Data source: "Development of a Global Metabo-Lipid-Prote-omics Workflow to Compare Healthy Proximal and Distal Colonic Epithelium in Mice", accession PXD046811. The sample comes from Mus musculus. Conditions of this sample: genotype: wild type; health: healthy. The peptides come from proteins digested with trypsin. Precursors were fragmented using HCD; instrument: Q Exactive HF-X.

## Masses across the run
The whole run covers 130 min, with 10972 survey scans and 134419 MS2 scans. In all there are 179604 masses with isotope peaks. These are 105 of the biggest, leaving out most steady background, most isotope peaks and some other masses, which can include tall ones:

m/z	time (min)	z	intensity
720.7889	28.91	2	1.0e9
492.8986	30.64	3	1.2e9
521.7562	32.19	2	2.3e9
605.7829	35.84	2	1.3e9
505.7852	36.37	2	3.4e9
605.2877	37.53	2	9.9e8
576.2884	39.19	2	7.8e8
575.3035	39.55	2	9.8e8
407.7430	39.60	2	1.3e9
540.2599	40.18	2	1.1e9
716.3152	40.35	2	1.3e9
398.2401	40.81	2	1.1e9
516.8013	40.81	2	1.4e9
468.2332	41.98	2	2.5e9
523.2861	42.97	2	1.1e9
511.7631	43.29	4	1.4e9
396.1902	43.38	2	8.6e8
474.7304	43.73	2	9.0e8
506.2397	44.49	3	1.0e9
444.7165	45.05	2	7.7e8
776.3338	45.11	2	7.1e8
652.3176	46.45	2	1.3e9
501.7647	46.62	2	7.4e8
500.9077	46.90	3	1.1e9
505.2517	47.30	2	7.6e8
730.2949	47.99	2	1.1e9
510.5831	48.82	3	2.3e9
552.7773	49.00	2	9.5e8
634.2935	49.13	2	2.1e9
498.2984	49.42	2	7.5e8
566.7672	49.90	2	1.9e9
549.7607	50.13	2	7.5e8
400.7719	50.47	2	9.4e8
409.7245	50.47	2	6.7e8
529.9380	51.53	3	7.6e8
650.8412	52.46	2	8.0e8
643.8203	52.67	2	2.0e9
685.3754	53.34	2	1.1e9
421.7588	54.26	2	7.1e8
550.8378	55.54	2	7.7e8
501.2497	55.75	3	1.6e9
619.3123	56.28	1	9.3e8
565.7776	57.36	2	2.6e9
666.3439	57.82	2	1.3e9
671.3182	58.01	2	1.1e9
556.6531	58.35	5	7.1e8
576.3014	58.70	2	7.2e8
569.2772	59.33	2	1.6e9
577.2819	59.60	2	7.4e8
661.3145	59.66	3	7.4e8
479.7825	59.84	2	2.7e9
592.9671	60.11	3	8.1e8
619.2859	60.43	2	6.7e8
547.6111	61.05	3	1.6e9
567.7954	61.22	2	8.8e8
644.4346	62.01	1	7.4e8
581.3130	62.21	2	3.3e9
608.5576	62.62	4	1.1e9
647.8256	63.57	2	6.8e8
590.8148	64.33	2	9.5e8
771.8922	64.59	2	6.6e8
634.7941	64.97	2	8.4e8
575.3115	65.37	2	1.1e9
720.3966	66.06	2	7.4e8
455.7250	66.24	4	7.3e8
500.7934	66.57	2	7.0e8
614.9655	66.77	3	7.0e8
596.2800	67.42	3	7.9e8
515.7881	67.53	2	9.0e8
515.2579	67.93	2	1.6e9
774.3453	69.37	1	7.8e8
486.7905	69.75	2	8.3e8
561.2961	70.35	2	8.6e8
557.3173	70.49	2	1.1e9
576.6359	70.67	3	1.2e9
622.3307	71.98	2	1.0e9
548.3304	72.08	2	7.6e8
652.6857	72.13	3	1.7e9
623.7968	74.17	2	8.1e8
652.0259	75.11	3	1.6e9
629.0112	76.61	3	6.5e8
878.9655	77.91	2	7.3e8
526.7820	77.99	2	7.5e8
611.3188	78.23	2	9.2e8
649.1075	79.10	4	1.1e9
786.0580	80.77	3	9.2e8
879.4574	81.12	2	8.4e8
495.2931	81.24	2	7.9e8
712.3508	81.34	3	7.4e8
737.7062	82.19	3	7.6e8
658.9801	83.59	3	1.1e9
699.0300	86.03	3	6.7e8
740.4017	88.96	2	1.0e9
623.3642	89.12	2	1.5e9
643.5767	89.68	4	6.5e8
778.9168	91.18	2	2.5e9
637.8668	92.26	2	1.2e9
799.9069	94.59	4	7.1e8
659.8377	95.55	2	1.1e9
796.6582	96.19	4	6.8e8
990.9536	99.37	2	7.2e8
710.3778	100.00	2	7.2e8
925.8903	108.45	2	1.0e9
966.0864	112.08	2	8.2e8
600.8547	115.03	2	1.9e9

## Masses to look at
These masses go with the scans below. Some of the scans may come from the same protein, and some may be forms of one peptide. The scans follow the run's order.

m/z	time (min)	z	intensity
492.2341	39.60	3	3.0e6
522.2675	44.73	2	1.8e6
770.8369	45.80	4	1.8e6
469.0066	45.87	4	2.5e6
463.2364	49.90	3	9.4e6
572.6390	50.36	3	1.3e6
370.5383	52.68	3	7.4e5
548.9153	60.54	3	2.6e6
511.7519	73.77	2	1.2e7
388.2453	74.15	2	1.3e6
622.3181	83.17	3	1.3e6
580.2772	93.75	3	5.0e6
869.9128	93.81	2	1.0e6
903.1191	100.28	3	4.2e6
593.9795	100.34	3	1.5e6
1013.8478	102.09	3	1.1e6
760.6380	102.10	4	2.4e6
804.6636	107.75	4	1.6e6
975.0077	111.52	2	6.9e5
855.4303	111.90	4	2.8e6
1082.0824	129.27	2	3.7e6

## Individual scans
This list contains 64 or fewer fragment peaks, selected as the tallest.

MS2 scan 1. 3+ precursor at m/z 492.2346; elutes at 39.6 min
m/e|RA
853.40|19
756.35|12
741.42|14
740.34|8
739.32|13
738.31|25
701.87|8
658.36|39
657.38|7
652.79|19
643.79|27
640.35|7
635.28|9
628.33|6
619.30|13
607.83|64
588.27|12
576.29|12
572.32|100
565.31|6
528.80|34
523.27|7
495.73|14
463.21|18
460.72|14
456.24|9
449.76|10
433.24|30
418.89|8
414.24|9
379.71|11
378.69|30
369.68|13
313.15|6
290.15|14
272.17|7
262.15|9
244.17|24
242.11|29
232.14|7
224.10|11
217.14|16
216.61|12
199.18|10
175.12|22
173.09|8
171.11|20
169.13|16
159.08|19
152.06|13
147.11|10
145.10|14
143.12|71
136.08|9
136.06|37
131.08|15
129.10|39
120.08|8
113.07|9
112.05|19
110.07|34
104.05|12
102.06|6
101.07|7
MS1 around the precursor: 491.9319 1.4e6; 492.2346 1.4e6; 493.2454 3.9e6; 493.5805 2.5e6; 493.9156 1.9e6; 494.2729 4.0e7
What each peak is: immonium Q (101.07); immonium E (102.06); immonium H (110.07); immonium Y (136.08); a2 (143.12); b2 (171.11); y1 (175.12); y2 (232.14); y4 (463.21); y8^2 (495.73); y5 (576.29); y10^2 (588.27); y11-18^2 (643.79); y11^2 (652.79); y7 (853.40)
Putative peptide: AVEGQHNYLC[Carbamidomethyl]AGR
Probability: 99%
Lower-ranked matches: none
Source protein: Glucocorticoid receptor (Nr3c1, P06537)

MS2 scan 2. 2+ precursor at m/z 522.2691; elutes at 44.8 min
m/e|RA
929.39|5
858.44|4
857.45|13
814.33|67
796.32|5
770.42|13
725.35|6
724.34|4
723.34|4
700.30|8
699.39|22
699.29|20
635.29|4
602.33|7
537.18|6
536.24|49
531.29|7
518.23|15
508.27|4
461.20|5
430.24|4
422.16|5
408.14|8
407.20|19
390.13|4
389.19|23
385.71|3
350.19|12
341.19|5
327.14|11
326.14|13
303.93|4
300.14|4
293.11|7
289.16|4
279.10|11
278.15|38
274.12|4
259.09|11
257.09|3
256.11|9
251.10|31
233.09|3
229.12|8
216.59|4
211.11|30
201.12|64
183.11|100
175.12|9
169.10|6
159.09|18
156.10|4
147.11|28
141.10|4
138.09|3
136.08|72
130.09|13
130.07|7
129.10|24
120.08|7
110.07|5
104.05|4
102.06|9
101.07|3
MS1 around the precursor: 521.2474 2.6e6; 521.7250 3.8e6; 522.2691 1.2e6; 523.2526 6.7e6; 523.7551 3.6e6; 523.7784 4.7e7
What each peak is: immonium W (159.09); y1 (175.12); b2-18 (256.11); b2 (274.12); b3-18 (327.14); y7^2 (350.19); y8^2 (385.71); y4 (430.24); y5 (531.29); y6 (602.33); y7 (699.39); y8 (770.42); y9 (857.45)
Putative peptide: WSAPATASPR
Probability: 90%
Lower-ranked matches: none
Source protein: Transmembrane protein 238 (Tmem238, A9JSM3)

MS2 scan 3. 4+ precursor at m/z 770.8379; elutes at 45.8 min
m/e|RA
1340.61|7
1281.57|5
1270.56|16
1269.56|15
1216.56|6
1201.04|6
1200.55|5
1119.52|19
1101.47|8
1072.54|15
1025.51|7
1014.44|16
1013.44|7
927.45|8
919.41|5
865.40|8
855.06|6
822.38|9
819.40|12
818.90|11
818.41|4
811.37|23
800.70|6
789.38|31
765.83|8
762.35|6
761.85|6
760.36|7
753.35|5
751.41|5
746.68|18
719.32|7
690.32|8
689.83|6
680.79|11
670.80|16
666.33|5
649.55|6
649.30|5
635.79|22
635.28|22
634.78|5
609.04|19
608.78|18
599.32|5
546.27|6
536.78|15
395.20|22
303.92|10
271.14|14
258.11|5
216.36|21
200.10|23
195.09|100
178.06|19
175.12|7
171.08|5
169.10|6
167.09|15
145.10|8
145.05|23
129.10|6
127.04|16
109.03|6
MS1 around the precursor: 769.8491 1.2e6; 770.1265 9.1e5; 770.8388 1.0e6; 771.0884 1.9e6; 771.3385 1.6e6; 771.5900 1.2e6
What each peak is: none
Putative peptide: no peptide assigned

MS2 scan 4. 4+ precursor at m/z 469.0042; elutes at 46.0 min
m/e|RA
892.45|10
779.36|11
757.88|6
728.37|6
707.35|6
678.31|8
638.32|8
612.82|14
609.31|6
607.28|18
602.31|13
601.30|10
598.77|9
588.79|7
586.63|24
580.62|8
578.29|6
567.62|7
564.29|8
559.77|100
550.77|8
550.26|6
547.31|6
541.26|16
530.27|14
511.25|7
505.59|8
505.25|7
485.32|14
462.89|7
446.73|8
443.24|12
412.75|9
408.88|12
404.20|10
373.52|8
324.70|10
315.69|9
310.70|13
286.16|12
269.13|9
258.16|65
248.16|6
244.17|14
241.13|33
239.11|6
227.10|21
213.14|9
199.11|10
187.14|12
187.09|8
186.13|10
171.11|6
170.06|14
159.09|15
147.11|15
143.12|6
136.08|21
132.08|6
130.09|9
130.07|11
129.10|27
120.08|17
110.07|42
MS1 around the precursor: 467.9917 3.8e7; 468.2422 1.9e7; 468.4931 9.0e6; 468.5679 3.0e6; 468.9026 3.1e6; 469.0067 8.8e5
What each peak is: immonium H (110.07); y1-18 (129.10); y1-17 (130.09); immonium Y (136.08); y1 (147.11); y2 (248.16); b5-18^2 (315.69); b5^2 (324.70); y11^3 (408.88); b4 (485.32); y5 (547.31); y10^2 (564.29); y11^2 (612.82)
Putative peptide: RLSKYPSENLHDAITK at M+1
Probability: 80%
Lower-ranked matches: another sequence or form - 20%
Source protein: von Willebrand factor A domain-containing protein 8 (Vwa8, Q8CC88), if the peptide is right

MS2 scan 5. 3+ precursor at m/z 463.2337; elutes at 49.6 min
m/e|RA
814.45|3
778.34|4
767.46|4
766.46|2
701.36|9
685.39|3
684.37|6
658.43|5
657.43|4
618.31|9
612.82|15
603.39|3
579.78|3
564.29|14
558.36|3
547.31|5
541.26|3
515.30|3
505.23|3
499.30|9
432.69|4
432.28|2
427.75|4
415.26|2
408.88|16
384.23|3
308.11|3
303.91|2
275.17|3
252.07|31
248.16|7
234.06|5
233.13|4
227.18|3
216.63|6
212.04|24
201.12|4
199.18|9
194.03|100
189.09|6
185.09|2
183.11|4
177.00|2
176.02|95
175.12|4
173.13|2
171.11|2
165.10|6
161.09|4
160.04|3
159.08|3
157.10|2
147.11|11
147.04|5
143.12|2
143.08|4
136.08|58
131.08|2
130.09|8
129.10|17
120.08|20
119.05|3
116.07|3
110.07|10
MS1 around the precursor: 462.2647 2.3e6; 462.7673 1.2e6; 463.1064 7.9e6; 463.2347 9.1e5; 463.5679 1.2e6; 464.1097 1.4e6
What each peak is: immonium H (110.07); y2-17^2 (116.07); y1-18 (129.10); y1-17 (130.09); immonium Y (136.08); y1 (147.11); a2 (233.13); y2 (248.16); y11^3 (408.88); y4-17 (415.26); y4 (432.28); b9-18^2 (505.23); y5 (547.31); y10^2 (564.29); y11^2 (612.82); y6 (684.37)
Putative peptide: YPSENLHDAITK
Probability: 99%
Lower-ranked matches: none
Source protein: von Willebrand factor A domain-containing protein 8 (Vwa8, Q8CC88)

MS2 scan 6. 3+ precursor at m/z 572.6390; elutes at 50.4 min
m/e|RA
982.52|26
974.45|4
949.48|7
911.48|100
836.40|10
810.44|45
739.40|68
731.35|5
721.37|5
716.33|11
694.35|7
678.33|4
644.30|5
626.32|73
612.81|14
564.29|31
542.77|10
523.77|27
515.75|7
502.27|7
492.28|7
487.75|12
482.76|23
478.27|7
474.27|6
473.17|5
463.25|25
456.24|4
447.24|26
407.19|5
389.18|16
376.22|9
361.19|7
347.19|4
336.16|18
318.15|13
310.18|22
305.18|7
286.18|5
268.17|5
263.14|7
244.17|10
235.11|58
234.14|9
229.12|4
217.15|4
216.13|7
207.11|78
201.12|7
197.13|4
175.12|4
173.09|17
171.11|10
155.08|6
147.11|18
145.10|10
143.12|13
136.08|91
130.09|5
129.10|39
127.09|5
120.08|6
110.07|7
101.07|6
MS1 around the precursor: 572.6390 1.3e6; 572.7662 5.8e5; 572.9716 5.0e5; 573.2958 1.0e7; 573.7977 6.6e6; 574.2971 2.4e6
Against scan 5, the neutral mass is about 328.22 Da heavier. Shared peaks include scan 5's y1, y10^2 and y11^2.
What each peak is: immonium H (110.07); y1-18 (129.10); y1-17 (130.09); immonium Y (136.08); y1 (147.11); b2 (201.12); internal AIT-18 (268.17); internal AIT (286.18); y8-18^2 (447.24); y8^2 (456.24); b4-18 (474.27); b4 (492.28); y10^2 (564.29); y11^2 (612.81); b12^2 (678.33); y12^2 (694.35); y8 (911.48)
Putative peptide: LSKYPSENLHDAITK
Probability: 99%
Lower-ranked matches: none
Source protein: von Willebrand factor A domain-containing protein 8 (Vwa8, Q8CC88)
Likely interfering peptide: YATALYSAASK (2+, m/z 573.29): y2 (234.14); b2 (235.11); y3 (305.18); b3 (336.16); y4 (376.22); b4 (407.19); y5 (463.25); y6 (626.32); y7 (739.40); y8 (810.44); y10 (982.52)

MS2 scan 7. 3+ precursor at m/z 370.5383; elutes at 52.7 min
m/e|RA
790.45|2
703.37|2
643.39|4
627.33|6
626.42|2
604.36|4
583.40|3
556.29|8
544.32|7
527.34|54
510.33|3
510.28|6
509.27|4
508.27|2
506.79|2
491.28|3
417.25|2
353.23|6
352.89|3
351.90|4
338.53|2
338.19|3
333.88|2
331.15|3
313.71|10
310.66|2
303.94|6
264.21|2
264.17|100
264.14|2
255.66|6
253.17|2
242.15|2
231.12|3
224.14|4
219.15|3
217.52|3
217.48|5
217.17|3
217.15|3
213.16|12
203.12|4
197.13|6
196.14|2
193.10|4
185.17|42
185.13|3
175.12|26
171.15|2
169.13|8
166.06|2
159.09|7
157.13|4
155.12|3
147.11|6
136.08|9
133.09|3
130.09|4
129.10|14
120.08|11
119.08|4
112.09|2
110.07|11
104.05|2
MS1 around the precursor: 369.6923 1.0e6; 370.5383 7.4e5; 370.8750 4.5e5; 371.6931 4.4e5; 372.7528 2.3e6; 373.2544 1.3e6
What each peak is: a2 (129.10); y1-17 (130.09); immonium Y (136.08); y1 (147.11); immonium W (159.09); y4 (491.28); y5 (604.36); y6 (790.45)
Putative peptide: VGYWLSEKK
Probability: 90%
Lower-ranked matches: none
Source protein: Inositol-tetrakisphosphate 1-kinase (Itpk1, Q8BYN3)

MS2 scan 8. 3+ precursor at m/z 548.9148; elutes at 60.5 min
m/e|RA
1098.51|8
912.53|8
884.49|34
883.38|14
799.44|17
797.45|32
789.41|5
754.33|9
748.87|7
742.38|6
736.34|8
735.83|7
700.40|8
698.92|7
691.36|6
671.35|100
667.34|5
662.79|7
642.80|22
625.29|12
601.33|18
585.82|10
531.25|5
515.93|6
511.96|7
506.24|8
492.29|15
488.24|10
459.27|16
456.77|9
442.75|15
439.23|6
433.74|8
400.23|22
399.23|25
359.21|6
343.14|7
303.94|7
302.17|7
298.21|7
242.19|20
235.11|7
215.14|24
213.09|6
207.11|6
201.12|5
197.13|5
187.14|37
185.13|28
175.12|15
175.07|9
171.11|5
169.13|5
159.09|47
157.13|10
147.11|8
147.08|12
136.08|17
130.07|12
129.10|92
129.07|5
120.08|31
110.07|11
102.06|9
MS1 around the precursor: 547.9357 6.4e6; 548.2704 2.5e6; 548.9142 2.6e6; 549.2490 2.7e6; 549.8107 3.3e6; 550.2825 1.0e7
What each peak is: immonium E (102.06); immonium Y (136.08); a2 (147.08); immonium W (159.09); b2 (175.07); y1 (175.12); b3-18 (343.14); y3 (439.23); y8^2 (506.24); y5 (625.29); y10^2 (642.80); y11^2 (735.83); y11^2 13C (736.34); y6 (754.33); y7 (883.38); y9 (1098.51)
Putative peptide: SSWWSKEEGETYR
Probability: 99%
Lower-ranked matches: none
Source protein: von Willebrand factor A domain-containing protein 8 (Vwa8, Q8CC88)

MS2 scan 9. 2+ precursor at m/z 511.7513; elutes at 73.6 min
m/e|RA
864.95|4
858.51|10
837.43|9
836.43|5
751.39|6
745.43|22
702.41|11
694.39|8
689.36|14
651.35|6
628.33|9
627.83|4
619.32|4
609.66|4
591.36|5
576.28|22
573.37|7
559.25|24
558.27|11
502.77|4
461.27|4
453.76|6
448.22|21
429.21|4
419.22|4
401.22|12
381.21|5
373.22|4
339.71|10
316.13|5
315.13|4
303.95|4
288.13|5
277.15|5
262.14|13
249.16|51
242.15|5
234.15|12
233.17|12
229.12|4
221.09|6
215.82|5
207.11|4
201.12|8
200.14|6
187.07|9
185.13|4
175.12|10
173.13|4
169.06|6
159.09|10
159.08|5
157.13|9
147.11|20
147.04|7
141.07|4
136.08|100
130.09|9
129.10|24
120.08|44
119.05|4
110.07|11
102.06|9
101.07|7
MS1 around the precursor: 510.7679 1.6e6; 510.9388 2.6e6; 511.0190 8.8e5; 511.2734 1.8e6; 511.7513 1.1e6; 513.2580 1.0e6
What each peak is: immonium Q (101.07); a1 (102.06); immonium F (120.08); y1-18 (129.10); y1-17 (130.09); y1 (147.11); a2 (159.08); immonium W (159.09); b2-18 (169.06); b2 (187.07); y2 (262.14); b3-18 (316.13); b4-18 (429.21); y3 (448.22); y4-18 (558.27); y4-17 (559.25); y4 (576.28); y5 (689.36); y6 (836.43)
Putative peptide: EGFIQWDK
Probability: 99%
Lower-ranked matches: none
Source protein: Cell surface A33 antigen (Gpa33, Q9JKA5)

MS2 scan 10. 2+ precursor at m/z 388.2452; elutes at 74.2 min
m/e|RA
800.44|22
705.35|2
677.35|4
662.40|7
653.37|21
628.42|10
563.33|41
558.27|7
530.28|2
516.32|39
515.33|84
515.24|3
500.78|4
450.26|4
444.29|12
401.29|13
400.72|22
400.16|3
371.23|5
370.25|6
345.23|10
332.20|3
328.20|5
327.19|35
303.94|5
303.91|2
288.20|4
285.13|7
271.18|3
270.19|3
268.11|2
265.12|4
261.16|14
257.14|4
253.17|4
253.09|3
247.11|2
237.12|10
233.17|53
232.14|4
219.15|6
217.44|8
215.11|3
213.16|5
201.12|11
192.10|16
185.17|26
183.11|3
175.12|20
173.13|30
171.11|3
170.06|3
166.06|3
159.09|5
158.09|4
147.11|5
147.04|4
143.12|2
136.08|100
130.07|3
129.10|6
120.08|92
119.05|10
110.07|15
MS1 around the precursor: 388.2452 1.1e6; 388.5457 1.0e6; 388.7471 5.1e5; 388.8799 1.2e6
What each peak is: immonium F (120.08); y1-17 (158.09); y1 (175.12); y2-17 (215.11); y2 (232.14); a2 (233.17); b2 (261.16); y3-17 (328.20); b3 (332.20); y3 (345.23); y4 (444.29); y5 (515.33); y6 (628.42)
Putative peptide: FLAVLGR
Probability: 99%
Lower-ranked matches: none
Source protein: Serine/threonine-protein kinase N1 (Pkn1, P70268)

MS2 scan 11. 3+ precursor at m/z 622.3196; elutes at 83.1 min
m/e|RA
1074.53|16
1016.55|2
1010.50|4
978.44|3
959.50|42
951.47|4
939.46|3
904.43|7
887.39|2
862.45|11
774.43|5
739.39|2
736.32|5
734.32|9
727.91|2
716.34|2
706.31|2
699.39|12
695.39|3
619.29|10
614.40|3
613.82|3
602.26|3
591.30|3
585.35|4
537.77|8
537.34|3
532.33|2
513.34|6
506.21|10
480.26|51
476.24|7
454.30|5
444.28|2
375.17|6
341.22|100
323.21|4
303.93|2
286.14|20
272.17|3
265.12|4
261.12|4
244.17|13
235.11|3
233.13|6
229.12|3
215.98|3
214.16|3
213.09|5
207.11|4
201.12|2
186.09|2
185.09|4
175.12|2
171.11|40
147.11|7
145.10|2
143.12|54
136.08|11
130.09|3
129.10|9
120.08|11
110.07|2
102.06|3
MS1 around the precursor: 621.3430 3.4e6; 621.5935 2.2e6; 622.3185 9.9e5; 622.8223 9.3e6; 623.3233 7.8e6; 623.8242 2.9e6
What each peak is: immonium E (102.06); immonium F (120.08); y1-18 (129.10); y1-17 (130.09); y1 (147.11); b2-18 (213.09); y5 (513.34); b6 (736.32); b8 (978.44); y9 (1016.55)
Putative peptide: TEKDDFIELC[Carbamidomethyl]TPGVIK
Probability: 90%
Lower-ranked matches: none
Source protein: Glucocorticoid receptor (Nr3c1, P06537)
Likely interfering peptide: GLDPYNMLPPK (2+, m/z 622.82): b2 (171.11); y2 (244.17); b3 (286.14); y3 (341.22); y4 (454.30); y5 (585.35); y6 (699.39); y7 (862.45); b8 (904.43); y8 (959.50); y9 (1074.53)

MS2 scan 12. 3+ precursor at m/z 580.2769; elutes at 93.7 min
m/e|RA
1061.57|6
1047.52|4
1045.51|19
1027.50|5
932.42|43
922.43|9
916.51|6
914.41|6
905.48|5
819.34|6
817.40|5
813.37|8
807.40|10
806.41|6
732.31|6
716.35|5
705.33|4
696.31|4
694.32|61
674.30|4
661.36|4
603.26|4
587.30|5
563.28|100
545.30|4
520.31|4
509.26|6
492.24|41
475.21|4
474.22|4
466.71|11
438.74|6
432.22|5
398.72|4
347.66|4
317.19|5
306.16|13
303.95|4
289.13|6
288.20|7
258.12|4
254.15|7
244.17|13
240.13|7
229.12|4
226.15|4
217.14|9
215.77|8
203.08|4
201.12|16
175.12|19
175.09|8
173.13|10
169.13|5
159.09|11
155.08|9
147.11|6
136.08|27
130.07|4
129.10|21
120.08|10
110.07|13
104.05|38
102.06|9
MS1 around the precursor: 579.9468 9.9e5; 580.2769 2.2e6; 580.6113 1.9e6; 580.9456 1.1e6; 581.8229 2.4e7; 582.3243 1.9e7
What each peak is: immonium E (102.06); immonium M (104.05); immonium W (159.09); a2 (173.13); internal MA-28 (175.09); y1 (175.12); b2 (201.12); internal MA (203.08); internal DL (229.12); internal AW (258.12); y2-17 (289.13); y2 (306.16); y5^2 (347.66); b8^2 (466.71); internal SEKE (474.22); y3-17 (475.21); y3 (492.24); y4 (563.28); b5 (587.30); y5 (694.32); y11^2 (705.33); y6 (807.40); y13^2 (813.37); b8-18 (914.41); y7 (922.43); b8 (932.42); b9-18 (1027.50); b9 (1045.51)
Putative peptide: LSEKETEDLMAWMR
Probability: 98%
Lower-ranked matches: none
Source protein: Heat shock protein 75 kDa, mitochondrial (Trap1, Q9CQN1)

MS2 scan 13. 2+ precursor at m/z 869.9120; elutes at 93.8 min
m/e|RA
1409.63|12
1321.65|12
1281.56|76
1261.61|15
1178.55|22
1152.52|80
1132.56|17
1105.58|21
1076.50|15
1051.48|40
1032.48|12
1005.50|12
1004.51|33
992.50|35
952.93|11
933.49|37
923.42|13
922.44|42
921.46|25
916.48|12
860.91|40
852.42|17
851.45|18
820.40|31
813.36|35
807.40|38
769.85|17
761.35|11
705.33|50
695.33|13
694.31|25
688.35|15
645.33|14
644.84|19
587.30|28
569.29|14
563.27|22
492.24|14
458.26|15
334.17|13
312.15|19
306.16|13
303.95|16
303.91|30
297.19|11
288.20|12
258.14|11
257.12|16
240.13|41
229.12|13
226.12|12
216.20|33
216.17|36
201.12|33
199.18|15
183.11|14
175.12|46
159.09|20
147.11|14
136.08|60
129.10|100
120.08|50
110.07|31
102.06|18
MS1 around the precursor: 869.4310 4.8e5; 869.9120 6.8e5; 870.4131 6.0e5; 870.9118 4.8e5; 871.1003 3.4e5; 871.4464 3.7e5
Same neutral mass as scan 12, at another charge and at about the same time. Shared peaks include scan 12's y2, y3, y4, y5, y6, y7, y11^2 and y13^2.
What each peak is: immonium E (102.06); immonium W (159.09); y1 (175.12); b2-18 (183.11); b2 (201.12); internal DL (229.12); internal EK-18 (240.13); internal EK (258.14); y2 (306.16); b3-18 (312.15); b4 (458.26); y3 (492.24); y4 (563.27); b5-18 (569.29); b5 (587.30); b6 (688.35); y5 (694.31); y11^2 (705.33); y12-17^2 (761.35); y12^2 (769.85); y6 (807.40); y13^2 (813.36); precursor-18^2 (860.91); y7 (922.44); y8 (1051.48); y9 (1152.52); y10 (1281.56); y11 (1409.63)
Putative peptide: LSEKETEDLMAWMR
Probability: 99%
Lower-ranked matches: none
Source protein: Heat shock protein 75 kDa, mitochondrial (Trap1, Q9CQN1)

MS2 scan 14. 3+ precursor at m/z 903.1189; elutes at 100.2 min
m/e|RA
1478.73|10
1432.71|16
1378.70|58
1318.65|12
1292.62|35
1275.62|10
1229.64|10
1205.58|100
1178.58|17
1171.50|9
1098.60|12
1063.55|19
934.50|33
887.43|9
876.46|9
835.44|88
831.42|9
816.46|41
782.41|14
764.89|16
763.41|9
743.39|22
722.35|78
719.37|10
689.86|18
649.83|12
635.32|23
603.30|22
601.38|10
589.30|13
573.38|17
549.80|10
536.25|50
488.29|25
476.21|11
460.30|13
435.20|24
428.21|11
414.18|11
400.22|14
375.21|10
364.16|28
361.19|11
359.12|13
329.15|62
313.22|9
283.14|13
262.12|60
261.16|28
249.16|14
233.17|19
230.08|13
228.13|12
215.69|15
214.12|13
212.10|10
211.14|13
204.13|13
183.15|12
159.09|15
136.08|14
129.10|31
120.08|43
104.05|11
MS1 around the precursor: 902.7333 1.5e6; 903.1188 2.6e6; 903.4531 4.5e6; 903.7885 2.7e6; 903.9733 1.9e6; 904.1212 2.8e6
What each peak is: immonium M (104.05); immonium F (120.08); y1-18 (129.10); y2 (204.13); internal PN (212.10); internal NV (214.12); internal ND (230.08); b2 (262.12); internal PNA (283.14); internal NVD (329.15); internal NDE (359.12); b3 (361.19); y3 (364.16); b7-17^2 (400.22); internal PNAM (414.18); y4 (435.20); b4 (476.21); y5 (536.25); b10^2 (549.80); b5 (589.30); y6 (635.32); b12-18^2 (649.83); y7 (722.35); b7 (816.46); y8 (835.44); b16^2 (887.43); y9 (934.50); y10 (1063.55); b10 (1098.60); y11 (1178.58); b11 (1229.64); y12 (1292.62); y14 (1478.73)
Putative peptide: FNVDLKVPNAMSVNDEVLSVTAC[Carbamidomethyl]GK
Probability: 99%
Lower-ranked matches: none
Source protein: Murinoglobulin-1 (Mug1, P28665)

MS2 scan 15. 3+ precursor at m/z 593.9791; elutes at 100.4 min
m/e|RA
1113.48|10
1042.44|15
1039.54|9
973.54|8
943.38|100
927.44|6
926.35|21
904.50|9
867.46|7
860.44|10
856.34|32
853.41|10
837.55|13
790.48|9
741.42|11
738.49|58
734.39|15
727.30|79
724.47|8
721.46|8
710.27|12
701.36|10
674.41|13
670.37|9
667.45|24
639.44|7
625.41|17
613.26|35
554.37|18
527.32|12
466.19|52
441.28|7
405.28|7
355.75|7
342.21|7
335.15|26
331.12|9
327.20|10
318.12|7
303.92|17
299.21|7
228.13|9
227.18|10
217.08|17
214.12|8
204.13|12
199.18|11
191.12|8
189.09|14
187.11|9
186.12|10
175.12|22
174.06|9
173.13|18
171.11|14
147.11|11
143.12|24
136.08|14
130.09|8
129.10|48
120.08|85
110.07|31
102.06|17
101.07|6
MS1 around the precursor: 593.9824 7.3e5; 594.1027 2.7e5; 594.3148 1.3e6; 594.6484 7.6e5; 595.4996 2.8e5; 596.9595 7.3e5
What each peak is: immonium E (102.06); immonium F (120.08); internal AV-28 (143.12); internal AV (171.11); y1 (175.12); internal NV-28 (186.12); internal VS (187.11); internal SE-28 (189.09); internal LL-28 (199.18); internal NV (214.12); internal SE (217.08); internal LL (227.18); y2-17 (318.12); internal NVL (327.20); internal SEN (331.12); y2 (335.15); b3 (342.21); b4 (441.28); y3 (466.19); b10^2 (527.32); b5 (554.37); y4 (613.26); b6 (667.45); y5-17 (710.27); b7-17 (721.46); y5 (727.30); b7 (738.49); b8 (837.55); y6 (856.34); y7-17 (926.35); y7 (943.38); y8 (1042.44); y9 (1113.48)
Putative peptide: VKNVLLAVSENFMC[Carbamidomethyl]R
Probability: 98%
Lower-ranked matches: none
Source protein: UDP-glucuronosyltransferase 1A1 (Ugt1a1, Q63886)

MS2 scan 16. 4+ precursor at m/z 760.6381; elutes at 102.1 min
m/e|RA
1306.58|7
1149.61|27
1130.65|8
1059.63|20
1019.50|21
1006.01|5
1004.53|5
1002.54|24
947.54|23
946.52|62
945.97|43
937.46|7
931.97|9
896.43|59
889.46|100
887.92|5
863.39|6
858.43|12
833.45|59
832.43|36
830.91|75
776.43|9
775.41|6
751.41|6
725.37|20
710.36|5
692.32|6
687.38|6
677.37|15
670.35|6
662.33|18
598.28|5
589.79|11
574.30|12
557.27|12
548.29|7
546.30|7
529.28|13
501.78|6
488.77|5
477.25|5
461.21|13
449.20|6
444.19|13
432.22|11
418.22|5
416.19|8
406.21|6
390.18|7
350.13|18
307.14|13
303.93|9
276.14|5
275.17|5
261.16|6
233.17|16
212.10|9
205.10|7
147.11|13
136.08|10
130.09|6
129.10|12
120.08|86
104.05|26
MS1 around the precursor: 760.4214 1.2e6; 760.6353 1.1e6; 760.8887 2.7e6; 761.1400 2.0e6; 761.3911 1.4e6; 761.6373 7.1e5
What each peak is: immonium M (104.05); immonium F (120.08); y1-18 (129.10); y1-17 (130.09); immonium Y (136.08); y1 (147.11); internal PN (212.10); internal FI-28 (233.17); internal FI (261.16); y2 (275.17); b3 (350.13); b4 (449.20); y9^2 (501.78); y4 (548.29); y5 (662.33); b6 (692.32); b12^2 (725.37); y6 (775.41); b14^2 (830.91); y7 (832.43); b15-17^2 (887.92); y8 (889.46); b15^2 (896.43); b16-17^2 (937.46); b16^2 (945.97); y9 (1002.54); b17^2 (1019.50); y10 (1149.61)
Putative peptide: SDFVKDYPRPIMPNMVFIGGINC[Carbamidomethyl]LQK
Probability: 99%
Lower-ranked matches: none
Source protein: UDP-glucuronosyltransferase 1A1 (Ugt1a1, Q63886)
Likely interfering peptide: FGANAILGVSLAVC[Carbamidomethyl]K (2+, m/z 760.42): b2 (205.10); b3 (276.14); y2 (307.14); b4 (390.18); y3 (406.21); b5 (461.21); y4 (477.25); b6 (574.30); y6 (677.37); b7 (687.38); y7 (776.43); y8 (833.45); y10 (1059.63); y11 (1130.65)

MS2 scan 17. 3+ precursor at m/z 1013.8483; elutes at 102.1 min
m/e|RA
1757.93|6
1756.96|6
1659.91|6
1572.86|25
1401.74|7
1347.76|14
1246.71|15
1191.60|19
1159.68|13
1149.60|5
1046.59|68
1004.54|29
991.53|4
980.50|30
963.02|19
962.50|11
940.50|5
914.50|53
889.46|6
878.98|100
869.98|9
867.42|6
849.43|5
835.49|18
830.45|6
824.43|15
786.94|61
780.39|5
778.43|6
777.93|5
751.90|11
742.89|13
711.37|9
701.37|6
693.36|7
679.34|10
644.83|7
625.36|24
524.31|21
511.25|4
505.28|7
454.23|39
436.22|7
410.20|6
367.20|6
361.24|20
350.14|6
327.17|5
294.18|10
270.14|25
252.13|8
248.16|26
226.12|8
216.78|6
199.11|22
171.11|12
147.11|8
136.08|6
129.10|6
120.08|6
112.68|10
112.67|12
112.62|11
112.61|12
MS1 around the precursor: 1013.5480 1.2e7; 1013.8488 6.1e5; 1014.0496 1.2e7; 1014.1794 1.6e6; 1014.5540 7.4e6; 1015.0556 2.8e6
The same neutral mass as scan 16, in a different charge state and at about the same time. Shared peaks include that scan's b3, y1, y8 and y10.
What each peak is: immonium F (120.08); y1-18 (129.10); immonium Y (136.08); y1 (147.11); b3 (350.14); y8 (889.46); y10 (1149.60)
Putative peptide: SDFVKDYPRPIMPNMVFIGGINC[Carbamidomethyl]LQK
Probability: 60%
Lower-ranked matches: another sequence or form - 40%
Source protein: UDP-glucuronosyltransferase 1A1 (Ugt1a1, Q63886), if the peptide is right
Likely interfering peptide: TPAPSPQTSLPNPITYLTK (2+, m/z 1013.55): b2 (199.11); y2 (248.16); b3 (270.14); y3 (361.24); b4 (367.20); b5 (454.23); y4 (524.31); y5 (625.36); b7 (679.34); b8 (780.39); y7 (835.49); b9 (867.42); b10 (980.50); y9 (1046.59); y10 (1159.68); b12 (1191.60); y11 (1246.71); y12 (1347.76); b14 (1401.74); y14 (1572.86)

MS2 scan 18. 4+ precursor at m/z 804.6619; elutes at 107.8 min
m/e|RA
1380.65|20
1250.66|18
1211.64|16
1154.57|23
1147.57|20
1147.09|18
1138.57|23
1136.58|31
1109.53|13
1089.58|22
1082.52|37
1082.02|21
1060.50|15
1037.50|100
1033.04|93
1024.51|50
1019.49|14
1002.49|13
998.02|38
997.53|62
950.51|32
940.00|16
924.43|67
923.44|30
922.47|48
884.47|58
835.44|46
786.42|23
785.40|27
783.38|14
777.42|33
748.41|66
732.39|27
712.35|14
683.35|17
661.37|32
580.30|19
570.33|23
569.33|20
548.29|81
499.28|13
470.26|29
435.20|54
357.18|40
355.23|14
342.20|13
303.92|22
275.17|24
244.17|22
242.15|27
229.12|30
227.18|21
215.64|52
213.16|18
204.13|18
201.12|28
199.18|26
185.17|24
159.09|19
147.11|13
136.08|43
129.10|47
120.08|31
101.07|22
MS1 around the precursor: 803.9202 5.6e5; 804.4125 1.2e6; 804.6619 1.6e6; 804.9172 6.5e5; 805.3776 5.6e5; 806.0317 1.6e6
What each peak is: y1-18 (129.10); y1 (147.11); immonium W (159.09); a2 (185.17); internal IL-28 (199.18); internal SI (201.12); y2 (204.13); b2 (213.16); internal IL (227.18); internal EV (229.12); y3 (275.17); b3 (342.20); y4 (435.20); b9^2 (499.28); y5 (548.29); y6 (661.37); y7 (748.41); b13^2 (777.42); b7 (785.40); y8 (835.44); b8 (884.47); y9 (922.47); b16^2 (940.00); y18^2 (1002.49); y10-18 (1019.49); b18-17^2 (1024.51); b18^2 (1033.04); y10 (1037.50); b19^2 (1089.58); b20-17^2 (1138.57); b20^2 (1147.09); b11 (1211.64)
Putative peptide: VLEKDAEVIVDWRPLDDALDSSSILC[Carbamidomethyl]AGK at M+1
Probability: 99%
Lower-ranked matches: none
Source protein: TBC1 domain family member 15 (Tbc1d15, Q9CXF4)

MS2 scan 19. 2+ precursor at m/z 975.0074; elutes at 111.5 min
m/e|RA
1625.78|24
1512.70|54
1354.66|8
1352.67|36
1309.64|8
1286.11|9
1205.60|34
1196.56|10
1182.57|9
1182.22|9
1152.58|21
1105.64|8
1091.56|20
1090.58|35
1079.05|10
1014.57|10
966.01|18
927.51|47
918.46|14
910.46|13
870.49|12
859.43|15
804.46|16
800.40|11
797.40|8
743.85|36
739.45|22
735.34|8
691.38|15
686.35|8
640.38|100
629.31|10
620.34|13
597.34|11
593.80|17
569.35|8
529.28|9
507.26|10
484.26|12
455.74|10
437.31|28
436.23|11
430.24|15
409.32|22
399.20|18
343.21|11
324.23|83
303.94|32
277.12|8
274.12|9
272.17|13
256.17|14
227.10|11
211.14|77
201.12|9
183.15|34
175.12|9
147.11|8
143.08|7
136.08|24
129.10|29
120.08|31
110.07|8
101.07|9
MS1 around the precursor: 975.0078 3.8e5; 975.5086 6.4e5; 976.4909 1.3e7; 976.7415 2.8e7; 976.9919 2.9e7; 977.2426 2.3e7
What each peak is: immonium F (120.08); immonium Y (136.08); y1 (175.12); a2 (183.15); internal IS (201.12); b2 (211.14); y2 (272.17); internal IC[Carbamidomethyl] (274.12); b3 (324.23); y3 (343.21); a4 (409.32); y4 (430.24); b4 (437.31); y9-17^2 (455.74); internal PIIC[Carbamidomethyl] (484.26); a5 (569.35); b5 (597.34); y6 (640.38); y7 (739.45); b7 (859.43); y8 (870.49); y16^2 (918.46); y9 (927.51); precursor-18^2 (966.01); y10 (1090.58); y11 (1205.60); b11 (1309.64); y12 (1352.67); y13 (1512.70); y14 (1625.78)
Putative peptide: LPIIC[Carbamidomethyl]FDYGMVPISAPR
Probability: 99%
Lower-ranked matches: none
Source protein: Murinoglobulin-1 (Mug1, P28665)

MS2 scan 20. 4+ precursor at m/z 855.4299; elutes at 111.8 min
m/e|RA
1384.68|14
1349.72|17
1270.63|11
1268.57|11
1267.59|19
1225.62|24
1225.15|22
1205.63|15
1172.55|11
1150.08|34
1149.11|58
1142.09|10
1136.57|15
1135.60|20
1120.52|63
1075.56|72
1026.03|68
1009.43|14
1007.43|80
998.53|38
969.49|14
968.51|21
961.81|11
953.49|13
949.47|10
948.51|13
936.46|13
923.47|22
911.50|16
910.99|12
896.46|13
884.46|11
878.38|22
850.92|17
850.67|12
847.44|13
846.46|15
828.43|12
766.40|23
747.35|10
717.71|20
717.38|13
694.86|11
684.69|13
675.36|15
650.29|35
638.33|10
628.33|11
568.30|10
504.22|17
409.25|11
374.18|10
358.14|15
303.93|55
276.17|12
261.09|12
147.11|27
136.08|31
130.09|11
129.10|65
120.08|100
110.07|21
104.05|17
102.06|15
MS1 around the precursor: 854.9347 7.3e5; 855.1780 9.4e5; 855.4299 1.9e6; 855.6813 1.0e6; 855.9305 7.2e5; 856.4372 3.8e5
What each peak is: immonium E (102.06); immonium M (104.05); immonium H (110.07); immonium F (120.08); y1-18 (129.10); y1-17 (130.09); immonium Y (136.08); y1 (147.11); b2 (276.17); b6^2 (374.18); y3 (409.25); y9^2 (568.30); b5 (650.29); y11^2 (675.36); y18^3 (717.38); y18^3 13C (717.71); b6 (747.35); y19^3 (766.40); y6 (828.43); y14^2 (846.46); precursor-18^4 (850.92); y15^2 (910.99); y15^2 13C (911.50); y16^2 (968.51); y8 (998.53); y17^2 (1026.03); y18^2 (1075.56); y9 (1135.60); y19^2 (1149.11); y11 (1349.72)
Putative peptide: KFMQDPM[Oxidation]EVFVDDETKLTLHGLQQYYVK
Probability: 90%
Lower-ranked matches: none
Source protein: ATP-dependent RNA helicase DDX39A (Ddx39a, Q8VDW0)

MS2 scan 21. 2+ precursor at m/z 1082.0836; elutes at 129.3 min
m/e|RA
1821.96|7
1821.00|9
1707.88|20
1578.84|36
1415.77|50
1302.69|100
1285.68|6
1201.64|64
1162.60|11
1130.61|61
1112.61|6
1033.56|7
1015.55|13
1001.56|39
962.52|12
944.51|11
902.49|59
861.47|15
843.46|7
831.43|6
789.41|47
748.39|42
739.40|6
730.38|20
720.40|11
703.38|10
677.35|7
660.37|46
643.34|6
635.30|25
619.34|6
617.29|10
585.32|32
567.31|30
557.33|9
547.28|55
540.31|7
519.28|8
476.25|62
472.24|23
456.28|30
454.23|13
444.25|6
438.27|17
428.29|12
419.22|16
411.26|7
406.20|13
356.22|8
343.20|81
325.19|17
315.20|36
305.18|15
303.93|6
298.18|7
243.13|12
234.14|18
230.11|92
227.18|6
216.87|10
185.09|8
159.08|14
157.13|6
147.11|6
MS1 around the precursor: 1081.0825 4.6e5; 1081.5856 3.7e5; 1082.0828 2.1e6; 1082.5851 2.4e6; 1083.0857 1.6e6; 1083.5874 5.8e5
What each peak is: y1 (147.11); b2 (159.08); internal IL (227.18); b3 (230.11); y2 (234.14); internal LE (243.13); y3 (305.18); a4 (315.20); b4-18 (325.19); b4 (343.20); internal ILE (356.22); internal LEY (406.20); y4 (419.22); a5 (428.29); b5-18 (438.27); b5 (456.28); y5 (476.25); internal ILEY (519.28); y6 (547.28); a6 (557.33); b6-18 (567.31); b6 (585.32); y7-17 (643.34); y7 (660.37); a7 (720.40); b7-18 (730.38); b7 (748.39); y8 (789.41); b8-18 (843.46); b8 (861.47); y9 (902.49); b9-18 (944.51); b9 (962.52); y10 (1001.56); b10-18 (1015.55); b10 (1033.56); y11 (1130.61); b11 (1162.60); y12 (1201.64); y13 (1302.69); y14 (1415.77); y15 (1578.84); y16 (1707.88)
Putative peptide: SAAILEYLTAEVLELAGNASK
Probability: 99%
Lower-ranked matches: none
Source protein: Histone H2A.Z (H2az1, P0C0S6) (or a close relative)

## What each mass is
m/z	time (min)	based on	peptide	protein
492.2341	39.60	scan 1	AVEGQHNYLC[Carbamidomethyl]AGR	Nr3c1
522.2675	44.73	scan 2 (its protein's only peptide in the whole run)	WSAPATASPR	Tmem238 (rests on one peptide)
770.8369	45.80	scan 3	unknown	-
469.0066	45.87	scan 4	RLSKYPSENLHDAITK at M+1 (uncertain)	Vwa8, if the peptide is right
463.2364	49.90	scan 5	YPSENLHDAITK	Vwa8
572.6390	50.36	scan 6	LSKYPSENLHDAITK	Vwa8
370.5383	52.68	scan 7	VGYWLSEKK	Itpk1
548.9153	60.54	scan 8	SSWWSKEEGETYR	Vwa8
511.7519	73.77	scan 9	EGFIQWDK	Gpa33
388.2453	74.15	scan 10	FLAVLGR	Pkn1
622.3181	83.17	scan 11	TEKDDFIELC[Carbamidomethyl]TPGVIK	Nr3c1
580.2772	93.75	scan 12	LSEKETEDLMAWMR	Trap1
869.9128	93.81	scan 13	LSEKETEDLMAWMR	Trap1
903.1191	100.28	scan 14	FNVDLKVPNAMSVNDEVLSVTAC[Carbamidomethyl]GK	Mug1
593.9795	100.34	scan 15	VKNVLLAVSENFMC[Carbamidomethyl]R	Ugt1a1
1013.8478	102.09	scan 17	SDFVKDYPRPIMPNMVFIGGINC[Carbamidomethyl]LQK (uncertain)	Ugt1a1, if the peptide is right
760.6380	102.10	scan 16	SDFVKDYPRPIMPNMVFIGGINC[Carbamidomethyl]LQK	Ugt1a1
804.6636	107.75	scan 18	VLEKDAEVIVDWRPLDDALDSSSILC[Carbamidomethyl]AGK at M+1	Tbc1d15
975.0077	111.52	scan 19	LPIIC[Carbamidomethyl]FDYGMVPISAPR	Mug1
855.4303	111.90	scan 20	KFMQDPM[Oxidation]EVFVDDETKLTLHGLQQYYVK	Ddx39a
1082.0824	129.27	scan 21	SAAILEYLTAEVLELAGNASK	H2az1 (or a close relative)

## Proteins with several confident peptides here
- Scans 1 and 11: 2 peptides of Glucocorticoid receptor (Nr3c1, P06537). These scans cover residues 295-310 and 464-476 of its 792 residues.
- Scans 5, 6 and 8: 3 peptides of von Willebrand factor A domain-containing protein 8 (Vwa8, Q8CC88). These scans cover residues 668-682 and 1216-1228 of its 1905 residues. Scan 4 may belong here too.
- Scans 14 and 19: 2 peptides of Murinoglobulin-1 (Mug1, P28665). These scans cover residues 229-253 and 676-692 of its 1476 residues.
- Scans 15 and 16: 2 peptides of UDP-glucuronosyltransferase 1A1 (Ugt1a1, Q63886). These scans cover residues 212-226 and 260-285 of its 535 residues. Scan 17 may belong here too.